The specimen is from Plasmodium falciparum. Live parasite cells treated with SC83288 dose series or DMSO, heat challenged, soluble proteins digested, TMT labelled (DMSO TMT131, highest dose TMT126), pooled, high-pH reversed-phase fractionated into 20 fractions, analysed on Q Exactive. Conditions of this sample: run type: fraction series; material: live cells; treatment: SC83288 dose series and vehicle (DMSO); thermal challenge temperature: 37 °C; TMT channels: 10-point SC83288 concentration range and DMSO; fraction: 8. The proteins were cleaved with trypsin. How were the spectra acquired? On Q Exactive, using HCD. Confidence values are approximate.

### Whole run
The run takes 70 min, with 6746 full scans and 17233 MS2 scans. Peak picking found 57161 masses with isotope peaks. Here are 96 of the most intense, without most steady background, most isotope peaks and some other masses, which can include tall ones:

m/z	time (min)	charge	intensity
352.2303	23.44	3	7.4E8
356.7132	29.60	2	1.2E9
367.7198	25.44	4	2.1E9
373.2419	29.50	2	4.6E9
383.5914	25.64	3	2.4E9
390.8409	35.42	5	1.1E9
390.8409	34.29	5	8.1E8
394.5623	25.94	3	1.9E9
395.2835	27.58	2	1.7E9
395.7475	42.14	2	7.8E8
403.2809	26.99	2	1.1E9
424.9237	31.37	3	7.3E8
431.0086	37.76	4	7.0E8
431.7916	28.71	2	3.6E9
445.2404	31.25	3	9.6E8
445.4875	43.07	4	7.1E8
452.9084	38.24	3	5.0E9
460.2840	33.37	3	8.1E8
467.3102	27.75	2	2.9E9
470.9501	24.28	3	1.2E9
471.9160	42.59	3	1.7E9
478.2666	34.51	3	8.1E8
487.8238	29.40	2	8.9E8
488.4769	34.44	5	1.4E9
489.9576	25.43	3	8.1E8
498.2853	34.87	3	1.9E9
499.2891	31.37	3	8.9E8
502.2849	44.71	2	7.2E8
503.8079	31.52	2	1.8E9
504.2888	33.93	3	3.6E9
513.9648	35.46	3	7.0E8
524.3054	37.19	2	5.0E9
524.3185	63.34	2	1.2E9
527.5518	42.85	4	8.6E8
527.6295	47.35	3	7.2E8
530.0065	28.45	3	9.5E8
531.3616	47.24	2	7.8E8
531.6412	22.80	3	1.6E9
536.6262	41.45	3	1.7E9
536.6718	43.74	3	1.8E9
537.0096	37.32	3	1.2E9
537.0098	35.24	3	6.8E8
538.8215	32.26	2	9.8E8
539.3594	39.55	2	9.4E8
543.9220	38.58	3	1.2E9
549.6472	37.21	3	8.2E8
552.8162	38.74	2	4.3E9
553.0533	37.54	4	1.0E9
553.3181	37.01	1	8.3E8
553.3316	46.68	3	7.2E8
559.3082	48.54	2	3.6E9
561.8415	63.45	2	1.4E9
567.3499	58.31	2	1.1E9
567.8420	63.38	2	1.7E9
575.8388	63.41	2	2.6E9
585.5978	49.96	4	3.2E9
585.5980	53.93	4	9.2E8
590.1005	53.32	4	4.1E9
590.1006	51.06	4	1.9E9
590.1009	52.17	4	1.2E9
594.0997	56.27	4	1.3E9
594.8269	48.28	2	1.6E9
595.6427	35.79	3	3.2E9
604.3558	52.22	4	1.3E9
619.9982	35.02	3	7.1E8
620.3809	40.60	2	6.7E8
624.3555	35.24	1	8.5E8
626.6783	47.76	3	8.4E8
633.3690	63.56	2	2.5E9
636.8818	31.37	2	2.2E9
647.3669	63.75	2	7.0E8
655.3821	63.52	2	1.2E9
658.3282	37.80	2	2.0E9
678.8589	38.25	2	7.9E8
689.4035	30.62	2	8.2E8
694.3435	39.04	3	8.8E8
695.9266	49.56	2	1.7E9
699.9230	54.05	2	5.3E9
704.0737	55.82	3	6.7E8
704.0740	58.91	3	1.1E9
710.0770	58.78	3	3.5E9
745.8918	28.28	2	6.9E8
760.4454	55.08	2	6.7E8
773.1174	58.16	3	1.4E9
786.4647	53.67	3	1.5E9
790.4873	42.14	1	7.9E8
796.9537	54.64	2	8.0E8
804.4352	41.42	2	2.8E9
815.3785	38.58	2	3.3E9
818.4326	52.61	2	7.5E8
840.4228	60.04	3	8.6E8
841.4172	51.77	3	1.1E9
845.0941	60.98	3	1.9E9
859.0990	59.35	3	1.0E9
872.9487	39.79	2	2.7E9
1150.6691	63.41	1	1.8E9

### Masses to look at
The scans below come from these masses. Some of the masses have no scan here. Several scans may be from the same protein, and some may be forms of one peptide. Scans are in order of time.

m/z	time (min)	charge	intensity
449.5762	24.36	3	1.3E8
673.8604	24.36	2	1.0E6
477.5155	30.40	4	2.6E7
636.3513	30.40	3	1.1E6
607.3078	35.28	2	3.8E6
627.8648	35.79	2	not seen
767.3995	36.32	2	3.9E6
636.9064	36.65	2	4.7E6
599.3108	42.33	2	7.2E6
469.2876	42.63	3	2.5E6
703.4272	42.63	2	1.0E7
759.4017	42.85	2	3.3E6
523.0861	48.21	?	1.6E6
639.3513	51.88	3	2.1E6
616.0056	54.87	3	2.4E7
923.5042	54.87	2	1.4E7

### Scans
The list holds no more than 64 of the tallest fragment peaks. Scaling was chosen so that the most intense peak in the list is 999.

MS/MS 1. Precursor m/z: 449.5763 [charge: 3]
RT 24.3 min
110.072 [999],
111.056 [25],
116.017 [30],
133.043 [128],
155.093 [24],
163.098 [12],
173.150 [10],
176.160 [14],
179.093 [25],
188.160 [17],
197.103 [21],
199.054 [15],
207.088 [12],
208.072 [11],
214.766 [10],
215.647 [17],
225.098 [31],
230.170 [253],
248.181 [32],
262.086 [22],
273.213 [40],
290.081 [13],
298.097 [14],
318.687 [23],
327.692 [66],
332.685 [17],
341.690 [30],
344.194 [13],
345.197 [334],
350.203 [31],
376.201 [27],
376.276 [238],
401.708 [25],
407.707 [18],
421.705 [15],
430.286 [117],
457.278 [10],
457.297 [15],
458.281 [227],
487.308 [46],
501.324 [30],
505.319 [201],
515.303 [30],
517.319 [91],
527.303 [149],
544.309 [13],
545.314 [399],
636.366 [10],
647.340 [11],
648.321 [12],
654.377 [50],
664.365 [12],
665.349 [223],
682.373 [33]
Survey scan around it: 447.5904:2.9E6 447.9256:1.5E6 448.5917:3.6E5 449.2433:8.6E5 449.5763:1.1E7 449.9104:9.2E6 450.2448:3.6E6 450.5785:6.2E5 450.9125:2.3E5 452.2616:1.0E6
Peaks accounted for: 110.072 is H immonium | 545.314 is b3 | 345.197 is b1 | 230.170 is whole tag | 376.276 is y1 | 458.281 is b2 | 665.349 is y3 | 505.319 is y2 | 527.303 is b3-H2O | 133.043 is C(cam) immonium | 430.286 is a2 | 517.319 is a3 | 654.377 is a4 | 487.308 is y2-H2O | 682.373 is b4 | 225.098 is internal SH | 341.690 is b4^2 | 401.708 is y4^2 | 262.086 is internal C[Carbamidomethyl]E-CO | 197.103 is internal SH-CO | 332.685 is b4-H2O^2 | 421.705 is b5^2 | 298.097 is internal HC[Carbamidomethyl] | 290.081 is internal C[Carbamidomethyl]E | 664.365 is b4-H2O | 207.088 is internal SH-H2O | 648.321 is y3-NH3 | 647.340 is y3-H2O
Peptide: [TMT6plex]-DISHC[Carbamidomethyl]EK[TMT6plex]
Confidence: 99%
From: Obg-like ATPase 1 (PF3D7_0722400, Q8IBM9)

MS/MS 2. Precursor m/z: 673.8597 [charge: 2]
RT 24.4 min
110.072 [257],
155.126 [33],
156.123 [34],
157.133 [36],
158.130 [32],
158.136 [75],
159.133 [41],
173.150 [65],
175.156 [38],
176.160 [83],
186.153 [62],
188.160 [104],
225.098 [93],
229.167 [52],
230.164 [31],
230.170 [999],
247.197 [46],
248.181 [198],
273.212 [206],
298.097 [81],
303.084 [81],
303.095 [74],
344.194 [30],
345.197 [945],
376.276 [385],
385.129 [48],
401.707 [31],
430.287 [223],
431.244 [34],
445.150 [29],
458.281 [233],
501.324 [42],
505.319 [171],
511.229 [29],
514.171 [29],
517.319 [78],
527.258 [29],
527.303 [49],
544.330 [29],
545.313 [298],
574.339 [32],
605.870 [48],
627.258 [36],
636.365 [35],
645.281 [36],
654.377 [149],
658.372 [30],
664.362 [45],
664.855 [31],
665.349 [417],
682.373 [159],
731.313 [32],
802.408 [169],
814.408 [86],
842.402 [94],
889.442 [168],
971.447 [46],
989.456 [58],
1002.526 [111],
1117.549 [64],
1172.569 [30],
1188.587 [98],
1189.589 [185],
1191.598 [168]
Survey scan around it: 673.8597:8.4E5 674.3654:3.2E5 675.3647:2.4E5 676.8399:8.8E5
The same neutral mass as scan 1, in a different charge state and at about the same time. The peaks in common include that scan's b1, b2, b3, b4, y1, y2, y3 and y4^2.
Peaks accounted for: 230.170 is whole tag | 345.197 is b1 | 665.349 is y3 | 376.276 is y1 | 545.313 is b3 | 110.072 is H immonium | 458.281 is b2 | 430.287 is a2 | 505.319 is y2 | 802.408 is y4 | 889.442 is y5 | 682.373 is b4 | 654.377 is a4 | 1002.526 is y6 | 842.402 is b5 | 225.098 is internal SH | 814.408 is a5 | 298.097 is internal HC[Carbamidomethyl] | 517.319 is a3 | 527.303 is b3-H2O | 385.129 is internal SHC[Carbamidomethyl] | 971.447 is b6 | 664.362 is b4-H2O | 401.707 is y4^2 | 664.855 is parent-H2O^2 | 514.171 is internal SHC[Carbamidomethyl]E
Peptide: [TMT6plex]-DISHC[Carbamidomethyl]EK[TMT6plex]
Confidence: 99%
From: Obg-like ATPase 1 (PF3D7_0722400, Q8IBM9)

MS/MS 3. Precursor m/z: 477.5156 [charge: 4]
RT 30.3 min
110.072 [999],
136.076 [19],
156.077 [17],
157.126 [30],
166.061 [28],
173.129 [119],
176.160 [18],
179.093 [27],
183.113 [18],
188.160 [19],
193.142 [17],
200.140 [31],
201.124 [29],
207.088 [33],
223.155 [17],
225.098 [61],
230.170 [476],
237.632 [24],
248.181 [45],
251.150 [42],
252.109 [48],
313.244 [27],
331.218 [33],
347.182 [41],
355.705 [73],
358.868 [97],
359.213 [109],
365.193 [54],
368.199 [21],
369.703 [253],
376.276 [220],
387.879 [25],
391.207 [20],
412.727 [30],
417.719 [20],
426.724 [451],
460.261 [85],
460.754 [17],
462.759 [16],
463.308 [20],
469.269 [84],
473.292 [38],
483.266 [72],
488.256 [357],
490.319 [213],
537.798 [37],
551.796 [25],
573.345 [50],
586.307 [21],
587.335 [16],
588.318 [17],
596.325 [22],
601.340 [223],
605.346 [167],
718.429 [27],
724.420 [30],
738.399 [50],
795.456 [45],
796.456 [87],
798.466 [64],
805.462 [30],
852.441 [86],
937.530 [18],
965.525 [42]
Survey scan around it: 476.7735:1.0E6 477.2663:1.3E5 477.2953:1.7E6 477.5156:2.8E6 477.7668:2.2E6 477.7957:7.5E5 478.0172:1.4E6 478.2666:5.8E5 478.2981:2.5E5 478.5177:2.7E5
Peaks accounted for: 110.072 is H immonium | 230.170 is whole tag | 426.724 is b5^2 | 488.256 is b2 | 369.703 is b4^2 | 601.340 is b3 | 376.276 is y1 | 490.319 is y2 | 605.346 is y3 | 173.129 is internal SL-CO | 359.213 is b1 | 852.441 is b5 | 460.261 is a2 | 355.705 is y10^4 | 483.266 is b6^2 | 225.098 is internal HS | 365.193 is internal IHN | 738.399 is b4 | 573.345 is a3 | 252.109 is internal HN | 965.525 is b6 | 251.150 is internal IH | 473.292 is y2-NH3 | 331.218 is a1 | 207.088 is internal HS-H2O | 805.462 is y5 | 201.124 is internal SL | 718.429 is y4 | 551.796 is b7^2 | 368.199 is b7^3 | 586.307 is b8-H2O^2 | 417.719 is b5-H2O^2 | 183.113 is internal SL-H2O | 937.530 is a6 | 588.318 is y3-NH3 | 223.155 is internal IH-CO | 587.335 is y3-H2O | 462.759 is y6-H2O^2
Peptide: [TMT6plex]-EEIHNIHSLDNK[TMT6plex]
Confidence: 99%
From: Pyridoxal phosphate homeostasis protein (PF3D7_0919700, Q8I2V6)

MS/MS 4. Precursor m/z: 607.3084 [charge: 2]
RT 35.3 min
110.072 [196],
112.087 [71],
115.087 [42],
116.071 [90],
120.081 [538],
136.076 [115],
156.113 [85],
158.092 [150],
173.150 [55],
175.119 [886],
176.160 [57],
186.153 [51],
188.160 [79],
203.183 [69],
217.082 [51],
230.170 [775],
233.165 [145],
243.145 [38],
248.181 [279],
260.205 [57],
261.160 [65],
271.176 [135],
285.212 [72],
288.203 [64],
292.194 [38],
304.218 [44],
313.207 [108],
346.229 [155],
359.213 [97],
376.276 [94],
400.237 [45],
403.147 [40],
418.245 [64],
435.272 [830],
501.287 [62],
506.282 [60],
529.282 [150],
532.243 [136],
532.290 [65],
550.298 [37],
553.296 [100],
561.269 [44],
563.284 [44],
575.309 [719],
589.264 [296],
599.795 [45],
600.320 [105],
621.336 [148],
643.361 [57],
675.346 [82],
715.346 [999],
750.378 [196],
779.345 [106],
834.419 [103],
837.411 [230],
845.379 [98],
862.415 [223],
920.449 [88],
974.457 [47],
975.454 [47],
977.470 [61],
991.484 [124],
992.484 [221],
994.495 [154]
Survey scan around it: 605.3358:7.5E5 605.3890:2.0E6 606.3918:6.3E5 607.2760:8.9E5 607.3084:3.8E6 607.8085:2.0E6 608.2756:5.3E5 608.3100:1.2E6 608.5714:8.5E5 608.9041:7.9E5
Peaks accounted for: 715.346 is b5-CH4SO | 175.119 is y1 | 435.272 is y3 | 230.170 is whole tag | 575.309 is parent-CH4SO^2 | 120.081 is F immonium | 837.411 is y7 | 862.415 is b6-CH4SO | 750.378 is y6 | 158.092 is y1-NH3 | 529.282 is b3-CH4SO | 621.336 is y5 | 271.176 is y2-NH3 | 779.345 is b5 | 600.320 is b4-CH4SO | 112.087 is R-NH3 immonium | 532.290 is y4-H2O | 288.203 is y2 | 418.245 is y3-NH3 | 400.237 is b2-CH4SO | 403.147 is internal SEAD | 550.298 is y4
Peptide: [TMT6plex]-M[Oxidation]SEADFIR
Confidence: 99%
From: Obg-like ATPase 1 (PF3D7_0722400, Q8IBM9)

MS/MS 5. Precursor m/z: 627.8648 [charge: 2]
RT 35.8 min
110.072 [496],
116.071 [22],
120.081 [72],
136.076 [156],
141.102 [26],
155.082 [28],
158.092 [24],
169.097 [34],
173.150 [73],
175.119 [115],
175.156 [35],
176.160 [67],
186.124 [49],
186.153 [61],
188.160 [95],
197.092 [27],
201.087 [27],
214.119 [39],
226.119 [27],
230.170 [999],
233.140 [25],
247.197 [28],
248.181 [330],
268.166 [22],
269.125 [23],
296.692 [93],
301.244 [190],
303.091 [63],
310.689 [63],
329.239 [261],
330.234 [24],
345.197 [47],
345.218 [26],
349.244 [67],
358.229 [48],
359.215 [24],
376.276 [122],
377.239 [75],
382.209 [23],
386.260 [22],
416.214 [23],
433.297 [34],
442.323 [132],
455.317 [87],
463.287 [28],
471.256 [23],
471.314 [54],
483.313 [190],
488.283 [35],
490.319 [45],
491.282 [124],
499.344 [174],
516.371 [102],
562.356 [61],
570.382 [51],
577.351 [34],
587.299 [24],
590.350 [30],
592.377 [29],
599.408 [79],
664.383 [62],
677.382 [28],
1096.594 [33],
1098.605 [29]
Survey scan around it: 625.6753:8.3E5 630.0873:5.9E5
Peaks accounted for: 230.170 is whole tag | 491.282 is b2 | 376.276 is y1 | 377.239 is b1 | 120.081 is F immonium | 349.244 is a1 | 664.383 is y5 | 562.356 is a3 | 490.319 is y3 | 577.351 is y4 | 433.297 is y2 | 590.350 is b3 | 677.382 is b4 | 463.287 is a2
Peptide: [TMT6plex]-FNVSSGGK[TMT6plex] at M+1
Confidence: 90%
From: Obg-like ATPase 1 (PF3D7_0722400, Q8IBM9)

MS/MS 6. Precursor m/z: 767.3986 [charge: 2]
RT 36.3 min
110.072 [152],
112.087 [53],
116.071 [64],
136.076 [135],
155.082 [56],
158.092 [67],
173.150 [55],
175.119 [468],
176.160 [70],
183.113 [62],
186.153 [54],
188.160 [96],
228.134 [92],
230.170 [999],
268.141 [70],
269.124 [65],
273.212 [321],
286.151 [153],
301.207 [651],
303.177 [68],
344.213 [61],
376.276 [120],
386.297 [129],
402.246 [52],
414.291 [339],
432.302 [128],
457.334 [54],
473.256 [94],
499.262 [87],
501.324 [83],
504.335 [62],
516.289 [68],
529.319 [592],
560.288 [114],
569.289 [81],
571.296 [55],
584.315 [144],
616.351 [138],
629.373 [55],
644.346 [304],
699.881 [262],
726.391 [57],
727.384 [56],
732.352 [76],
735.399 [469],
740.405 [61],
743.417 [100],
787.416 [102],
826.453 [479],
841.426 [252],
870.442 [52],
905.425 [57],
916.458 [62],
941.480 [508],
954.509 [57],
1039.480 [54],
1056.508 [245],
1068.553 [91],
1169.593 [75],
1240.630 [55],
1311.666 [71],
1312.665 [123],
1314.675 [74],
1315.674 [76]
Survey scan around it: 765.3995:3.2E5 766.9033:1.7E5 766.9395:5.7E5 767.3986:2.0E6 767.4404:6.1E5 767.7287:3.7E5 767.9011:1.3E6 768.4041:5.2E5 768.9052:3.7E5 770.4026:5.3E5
Peaks accounted for: 230.170 is whole tag | 301.207 is b1 | 529.319 is b3 | 941.480 is y8-CH4SO | 826.453 is y7-CH4SO | 735.399 is parent-CH4SO^2 | 175.119 is y1 | 414.291 is b2 | 273.212 is a1 | 644.346 is b4 | 841.426 is b6-CH4SO | 1056.508 is y9-CH4SO | 286.151 is y2-NH3 | 616.351 is a4 | 386.297 is a2 | 743.417 is y6 | 1068.553 is b8-CH4SO | 499.262 is y4-NH3 | 501.324 is a3 | 1169.593 is y10-CH4SO | 303.177 is y2 | 516.289 is y4 | 158.092 is y1-NH3 | 726.391 is y6-NH3 | 954.509 is b7-CH4SO | 905.425 is b6 | 727.384 is b5-CH4SO | 629.373 is y5 | 112.087 is R-NH3 immonium | 402.246 is y3
Peptide: [TMT6plex]-ALN[Deamidated]DM[Oxidation]NINVQR
Confidence: 99%
From: Glutamine synthetase, putative (PF3D7_0922600, C0H551)

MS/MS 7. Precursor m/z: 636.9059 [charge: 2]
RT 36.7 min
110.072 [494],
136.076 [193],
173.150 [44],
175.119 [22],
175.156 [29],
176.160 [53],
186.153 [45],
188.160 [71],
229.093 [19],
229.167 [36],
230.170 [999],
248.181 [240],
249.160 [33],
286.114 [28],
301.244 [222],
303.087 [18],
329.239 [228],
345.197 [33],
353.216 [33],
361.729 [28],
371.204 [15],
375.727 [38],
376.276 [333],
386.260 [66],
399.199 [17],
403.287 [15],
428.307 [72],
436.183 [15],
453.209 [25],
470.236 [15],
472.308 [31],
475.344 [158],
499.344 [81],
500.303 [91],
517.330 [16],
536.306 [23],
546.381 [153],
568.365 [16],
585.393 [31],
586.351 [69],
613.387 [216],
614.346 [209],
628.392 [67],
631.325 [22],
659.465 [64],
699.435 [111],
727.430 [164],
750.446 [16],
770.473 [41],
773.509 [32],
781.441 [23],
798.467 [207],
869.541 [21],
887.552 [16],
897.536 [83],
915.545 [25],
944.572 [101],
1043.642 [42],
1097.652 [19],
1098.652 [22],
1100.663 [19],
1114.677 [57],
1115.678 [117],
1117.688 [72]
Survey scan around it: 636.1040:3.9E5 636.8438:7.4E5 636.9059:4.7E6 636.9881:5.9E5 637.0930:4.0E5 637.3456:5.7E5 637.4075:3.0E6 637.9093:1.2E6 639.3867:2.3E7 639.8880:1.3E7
Peaks accounted for: 230.170 is whole tag | 376.276 is y1 | 329.239 is b1 | 301.244 is a1 | 614.346 is b4 | 798.467 is b6 | 727.430 is b5 | 475.344 is y2 | 546.381 is y3 | 699.435 is a5 | 944.572 is y7 | 500.303 is b3 | 897.536 is b7 | 586.351 is a4 | 628.392 is parent-NH3^2 | 386.260 is b2 | 659.465 is y4 | 770.473 is a6 | 773.509 is y5 | 472.308 is a3 | 286.114 is internal GNN | 781.441 is b6-NH3 | 869.541 is a7 | 399.199 is internal GNNL | 887.552 is y6
Peptide: [TMT6plex]-VGNNLAVK[TMT6plex]
Confidence: 99%
From: Uncharacterized protein (PF3D7_1323600, Q8IE81)

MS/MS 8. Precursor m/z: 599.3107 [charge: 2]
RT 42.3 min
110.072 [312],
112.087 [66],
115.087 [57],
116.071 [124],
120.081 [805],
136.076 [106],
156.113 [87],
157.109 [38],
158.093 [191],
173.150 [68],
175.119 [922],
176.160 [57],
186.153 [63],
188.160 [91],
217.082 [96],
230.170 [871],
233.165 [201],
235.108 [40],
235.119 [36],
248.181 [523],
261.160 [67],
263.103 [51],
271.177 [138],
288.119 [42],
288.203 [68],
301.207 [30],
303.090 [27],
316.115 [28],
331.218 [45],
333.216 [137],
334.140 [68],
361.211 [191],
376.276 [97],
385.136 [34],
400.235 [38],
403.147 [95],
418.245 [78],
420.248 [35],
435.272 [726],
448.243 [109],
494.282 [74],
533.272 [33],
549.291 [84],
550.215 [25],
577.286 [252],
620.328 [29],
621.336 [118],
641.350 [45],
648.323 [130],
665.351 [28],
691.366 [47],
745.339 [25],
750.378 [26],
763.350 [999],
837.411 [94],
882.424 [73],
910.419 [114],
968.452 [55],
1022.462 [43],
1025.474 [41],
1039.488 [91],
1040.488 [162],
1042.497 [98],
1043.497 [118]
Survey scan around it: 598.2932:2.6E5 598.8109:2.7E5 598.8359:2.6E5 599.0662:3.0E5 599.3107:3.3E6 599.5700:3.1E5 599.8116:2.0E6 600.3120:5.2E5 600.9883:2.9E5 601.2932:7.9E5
Against scan 4, this peptide measures about 16.00 Da lighter. Recurring here: that scan's y1, y2, y3, y5, y6 and y7. Shifted by that mass: scan 4's b5 to 763.350.
Peaks accounted for: 763.350 is b5 | 175.119 is y1 | 230.170 is whole tag | 120.081 is F immonium | 435.272 is y3 | 577.286 is b3 | 233.165 is internal FI-CO | 361.211 is b1 | 158.093 is y1-NH3 | 271.177 is y2-NH3 | 333.216 is a1 | 648.323 is b4 | 621.336 is y5 | 910.419 is b6 | 448.243 is b2 | 217.082 is internal SE | 403.147 is internal SEAD | 837.411 is y7 | 549.291 is a3 | 418.245 is y3-NH3 | 882.424 is a6 | 288.203 is y2 | 334.140 is internal ADF | 261.160 is internal FI | 112.087 is R-NH3 immonium | 263.103 is internal DF | 288.119 is internal SEA | 235.108 is internal DF-CO | 157.109 is y1-H2O | 420.248 is a2 | 533.272 is y4-NH3 | 620.328 is a4 | 316.115 is internal EAD | 750.378 is y6 | 745.339 is b5-H2O
Peptide: [TMT6plex]-MSEADFIR
Confidence: 99%
From: Obg-like ATPase 1 (PF3D7_0722400, Q8IBM9)

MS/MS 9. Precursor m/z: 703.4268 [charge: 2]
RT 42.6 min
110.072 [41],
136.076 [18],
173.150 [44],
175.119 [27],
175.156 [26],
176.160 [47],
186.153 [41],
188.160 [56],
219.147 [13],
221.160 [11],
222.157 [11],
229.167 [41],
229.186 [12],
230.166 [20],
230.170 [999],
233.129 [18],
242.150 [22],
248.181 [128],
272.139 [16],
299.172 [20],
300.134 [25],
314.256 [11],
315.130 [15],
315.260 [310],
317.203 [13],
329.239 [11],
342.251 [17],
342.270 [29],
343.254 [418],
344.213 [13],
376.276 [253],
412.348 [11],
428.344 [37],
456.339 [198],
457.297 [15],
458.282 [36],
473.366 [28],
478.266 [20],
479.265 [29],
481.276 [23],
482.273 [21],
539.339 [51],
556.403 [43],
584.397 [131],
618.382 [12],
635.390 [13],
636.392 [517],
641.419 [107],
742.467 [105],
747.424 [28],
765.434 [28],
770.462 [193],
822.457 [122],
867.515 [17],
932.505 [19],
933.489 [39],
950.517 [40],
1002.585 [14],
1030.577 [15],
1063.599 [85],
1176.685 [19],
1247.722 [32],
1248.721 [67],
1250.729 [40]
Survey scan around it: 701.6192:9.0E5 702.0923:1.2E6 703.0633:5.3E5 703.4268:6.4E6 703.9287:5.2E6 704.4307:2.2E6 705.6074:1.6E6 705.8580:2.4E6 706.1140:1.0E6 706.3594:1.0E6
Peaks accounted for: 230.170 is whole tag | 636.392 is y3 | 343.254 is b1 | 315.260 is a1 | 376.276 is y1 | 456.339 is b2 | 770.462 is b5 | 584.397 is b3 | 822.457 is y5 | 641.419 is b4 | 742.467 is a5 | 1063.599 is y7 | 539.339 is y2 | 556.403 is a3 | 950.517 is y6 | 933.489 is y6-NH3 | 428.344 is a2 | 747.424 is y4-H2O | 765.434 is y4 | 242.150 is internal LQ | 299.172 is internal LQG | 932.505 is y6-H2O | 136.076 is Y immonium | 867.515 is b6 | 315.130 is internal QGE | 1030.577 is b7 | 1002.585 is a7 | 618.382 is y3-H2O
Peptide: [TMT6plex]-ILQGEPYK[TMT6plex]
Confidence: 99%
From: Uncharacterized protein (PF3D7_0828900, Q8IBC0)

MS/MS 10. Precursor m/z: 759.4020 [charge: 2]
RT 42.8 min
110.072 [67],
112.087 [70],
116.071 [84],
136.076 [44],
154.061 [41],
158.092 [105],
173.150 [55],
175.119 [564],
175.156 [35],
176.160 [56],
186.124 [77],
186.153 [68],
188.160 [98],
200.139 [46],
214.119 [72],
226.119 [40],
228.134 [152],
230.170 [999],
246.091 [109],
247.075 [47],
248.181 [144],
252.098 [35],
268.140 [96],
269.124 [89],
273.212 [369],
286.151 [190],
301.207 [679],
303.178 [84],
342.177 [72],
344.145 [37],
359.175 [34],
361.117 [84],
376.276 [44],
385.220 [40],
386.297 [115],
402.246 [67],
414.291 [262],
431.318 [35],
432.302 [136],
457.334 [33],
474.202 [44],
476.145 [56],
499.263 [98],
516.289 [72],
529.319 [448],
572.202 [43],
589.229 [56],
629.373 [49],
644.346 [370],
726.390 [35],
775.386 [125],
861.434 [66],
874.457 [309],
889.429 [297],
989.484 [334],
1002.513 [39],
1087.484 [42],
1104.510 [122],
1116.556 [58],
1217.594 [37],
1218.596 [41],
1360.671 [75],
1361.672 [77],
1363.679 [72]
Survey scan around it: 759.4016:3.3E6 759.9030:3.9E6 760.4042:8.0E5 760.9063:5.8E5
Against scan 6, this peptide measures about 15.99 Da lighter. Shared peaks include scan 6's b2, b3, b4, y1, y2, y3, y4 and y5. Moved by the same mass: scan 6's b6 to 889.429.
Peaks accounted for: 230.170 is whole tag | 301.207 is b1 | 175.119 is y1 | 529.319 is b3 | 644.346 is b4 | 273.212 is a1 | 989.484 is y8 | 874.457 is y7 | 889.429 is b6 | 414.291 is b2 | 286.151 is y2-NH3 | 228.134 is internal NI | 775.386 is b5 | 1104.510 is y9 | 386.297 is a2 | 246.091 is internal MN | 158.092 is y1-NH3 | 499.263 is y4-NH3 | 303.178 is y2 | 361.117 is internal DMN | 186.124 is internal NV-CO | 342.177 is internal NIN | 516.289 is y4 | 214.119 is internal NV | 112.087 is R-NH3 immonium | 402.246 is y3 | 861.434 is a6 | 1116.556 is b8 | 476.145 is internal N[Deamidated]DMN | 629.373 is y5 | 247.075 is internal DM | 200.139 is internal NI-CO | 474.202 is internal DMNI | 1087.484 is y9-NH3 | 1218.596 is y10 13C | 385.220 is y3-NH3 | 1002.513 is b7 | 344.145 is internal LN[Deamidated]D | 1217.594 is y10 | 726.390 is y6-NH3 | 359.175 is internal MNI
Peptide: [TMT6plex]-ALN[Deamidated]DMNINVQR
Confidence: 99%
From: Glutamine synthetase, putative (PF3D7_0922600, C0H551)

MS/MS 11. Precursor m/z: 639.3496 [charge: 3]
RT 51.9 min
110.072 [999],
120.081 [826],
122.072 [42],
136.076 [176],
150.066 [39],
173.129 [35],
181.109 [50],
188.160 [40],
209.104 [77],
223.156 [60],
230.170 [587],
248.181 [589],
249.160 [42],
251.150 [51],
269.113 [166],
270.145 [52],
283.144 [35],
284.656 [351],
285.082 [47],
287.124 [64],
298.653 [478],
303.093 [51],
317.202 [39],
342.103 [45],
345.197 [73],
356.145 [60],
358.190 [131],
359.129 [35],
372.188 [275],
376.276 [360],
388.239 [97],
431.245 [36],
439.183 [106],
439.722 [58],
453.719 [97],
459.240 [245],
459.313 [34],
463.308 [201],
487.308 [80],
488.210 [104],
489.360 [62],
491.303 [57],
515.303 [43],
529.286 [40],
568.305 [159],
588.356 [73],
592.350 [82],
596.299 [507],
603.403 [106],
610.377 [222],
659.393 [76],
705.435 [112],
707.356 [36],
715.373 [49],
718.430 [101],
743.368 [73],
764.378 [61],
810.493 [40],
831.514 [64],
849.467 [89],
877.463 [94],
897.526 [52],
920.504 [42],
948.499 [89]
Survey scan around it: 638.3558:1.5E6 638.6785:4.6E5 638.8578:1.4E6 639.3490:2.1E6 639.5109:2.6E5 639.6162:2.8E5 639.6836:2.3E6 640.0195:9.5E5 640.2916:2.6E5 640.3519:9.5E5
Peaks accounted for: 110.072 is H immonium | 120.081 is F immonium | 230.170 is whole tag | 596.299 is b3 | 298.653 is b3^2 | 376.276 is y1 | 372.188 is b4^2 | 459.240 is b2 | 610.377 is y3 | 463.308 is y2 | 136.076 is Y immonium | 568.305 is a3 | 453.719 is b5^2 | 345.197 is b1 | 743.368 is b4 | 223.156 is y2-H2O^2 | 897.526 is y6 | 715.373 is a4 | 810.493 is y5 | 317.202 is a1 | 431.245 is a2
Peptide: [TMT6plex]-DNHFYISSIFSK[TMT6plex]
Confidence: 99%
From: Glutamine synthetase, putative (PF3D7_0922600, C0H551)

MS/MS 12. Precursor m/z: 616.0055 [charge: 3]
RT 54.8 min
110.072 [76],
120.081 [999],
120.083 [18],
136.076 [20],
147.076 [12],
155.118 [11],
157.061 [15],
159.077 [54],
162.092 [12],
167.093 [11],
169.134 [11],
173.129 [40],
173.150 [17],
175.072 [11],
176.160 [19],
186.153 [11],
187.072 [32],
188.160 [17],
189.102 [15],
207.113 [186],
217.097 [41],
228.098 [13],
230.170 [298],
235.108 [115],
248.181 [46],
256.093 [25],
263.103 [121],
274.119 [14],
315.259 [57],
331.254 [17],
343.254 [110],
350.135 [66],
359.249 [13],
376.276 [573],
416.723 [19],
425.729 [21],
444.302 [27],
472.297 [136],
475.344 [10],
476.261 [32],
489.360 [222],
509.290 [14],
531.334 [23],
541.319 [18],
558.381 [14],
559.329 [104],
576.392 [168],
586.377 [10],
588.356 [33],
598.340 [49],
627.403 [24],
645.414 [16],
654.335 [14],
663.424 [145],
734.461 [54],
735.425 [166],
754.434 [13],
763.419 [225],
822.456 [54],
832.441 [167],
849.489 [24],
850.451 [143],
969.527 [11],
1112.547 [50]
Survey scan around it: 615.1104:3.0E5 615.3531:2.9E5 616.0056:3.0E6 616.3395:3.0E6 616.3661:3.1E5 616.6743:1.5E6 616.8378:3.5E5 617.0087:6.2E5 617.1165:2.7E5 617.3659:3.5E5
Peaks accounted for: 120.081 is F immonium | 376.276 is y1 | 230.170 is whole tag | 763.419 is b5 | 489.360 is y2 | 207.113 is internal FS-CO | 576.392 is y3 | 832.441 is b6-H2O | 735.425 is a5 | 663.424 is y4 | 850.451 is b6 | 472.297 is b2 | 263.103 is internal FD | 235.108 is internal FS | 343.254 is b1 | 559.329 is b3 | 350.135 is internal SFD | 315.259 is a1 | 734.461 is y5 | 159.077 is internal AS | 822.456 is a6 | 1112.547 is b8 | 598.340 is b4-H2O | 217.097 is internal FS-H2O | 187.072 is internal DA | 444.302 is a2 | 849.489 is y6 | 531.334 is a3 | 541.319 is b3-H2O | 645.414 is y4-H2O | 157.061 is internal SS-H2O | 558.381 is y3-H2O | 359.249 is y1-NH3 | 147.076 is internal SS-CO | 175.072 is internal SS
Peptide: [TMT6plex]-LESGFSFDASSIK[TMT6plex]
Confidence: 99%
From: Glutamine synthetase, putative (PF3D7_0922600, C0H551)

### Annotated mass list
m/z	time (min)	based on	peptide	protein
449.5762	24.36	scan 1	[TMT6plex]-DISHC[Carbamidomethyl]EK[TMT6plex]	Obg-like ATPase 1 (Q8IBM9)
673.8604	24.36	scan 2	[TMT6plex]-DISHC[Carbamidomethyl]EK[TMT6plex]	Obg-like ATPase 1 (Q8IBM9)
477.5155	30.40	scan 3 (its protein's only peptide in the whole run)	[TMT6plex]-EEIHNIHSLDNK[TMT6plex]	Pyridoxal phosphate homeostasis protein (Q8I2V6) (rests on one peptide)
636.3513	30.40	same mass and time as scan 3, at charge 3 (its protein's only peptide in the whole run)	[TMT6plex]-EEIHNIHSLDNK[TMT6plex]	Pyridoxal phosphate homeostasis protein (Q8I2V6) (rests on one peptide)
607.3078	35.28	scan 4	[TMT6plex]-M[Oxidation]SEADFIR	Obg-like ATPase 1 (Q8IBM9)
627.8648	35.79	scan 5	[TMT6plex]-FNVSSGGK[TMT6plex] at M+1	Obg-like ATPase 1 (Q8IBM9)
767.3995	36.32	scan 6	[TMT6plex]-ALN[Deamidated]DM[Oxidation]NINVQR	Glutamine synthetase, putative (C0H551)
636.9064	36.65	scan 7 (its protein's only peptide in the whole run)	[TMT6plex]-VGNNLAVK[TMT6plex]	Uncharacterized protein (Q8IE81) (rests on one peptide)
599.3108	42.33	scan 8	[TMT6plex]-MSEADFIR	Obg-like ATPase 1 (Q8IBM9)
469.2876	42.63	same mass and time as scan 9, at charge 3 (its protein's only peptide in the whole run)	[TMT6plex]-ILQGEPYK[TMT6plex]	Uncharacterized protein (Q8IBC0) (rests on one peptide)
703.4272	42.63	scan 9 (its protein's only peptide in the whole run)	[TMT6plex]-ILQGEPYK[TMT6plex]	Uncharacterized protein (Q8IBC0) (rests on one peptide)
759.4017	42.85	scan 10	[TMT6plex]-ALN[Deamidated]DMNINVQR	Glutamine synthetase, putative (C0H551)
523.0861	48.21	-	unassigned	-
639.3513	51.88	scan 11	[TMT6plex]-DNHFYISSIFSK[TMT6plex]	Glutamine synthetase, putative (C0H551)
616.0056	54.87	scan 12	[TMT6plex]-LESGFSFDASSIK[TMT6plex]	Glutamine synthetase, putative (C0H551)
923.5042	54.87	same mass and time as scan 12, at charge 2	[TMT6plex]-LESGFSFDASSIK[TMT6plex]	Glutamine synthetase, putative (C0H551)

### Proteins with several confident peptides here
- Scans 1, 2, 4, 5 and 8: 3 peptides of Obg-like ATPase 1 (PF3D7_0722400, Q8IBM9). These scans cover residues 155-161, 229-236 and 385-392 of its 393 residues.
- Scans 6, 10, 11 and 12: 3 peptides of Glutamine synthetase, putative (PF3D7_0922600, C0H551). These scans cover residues 52-64, 231-241 and 432-443 of its 543 residues.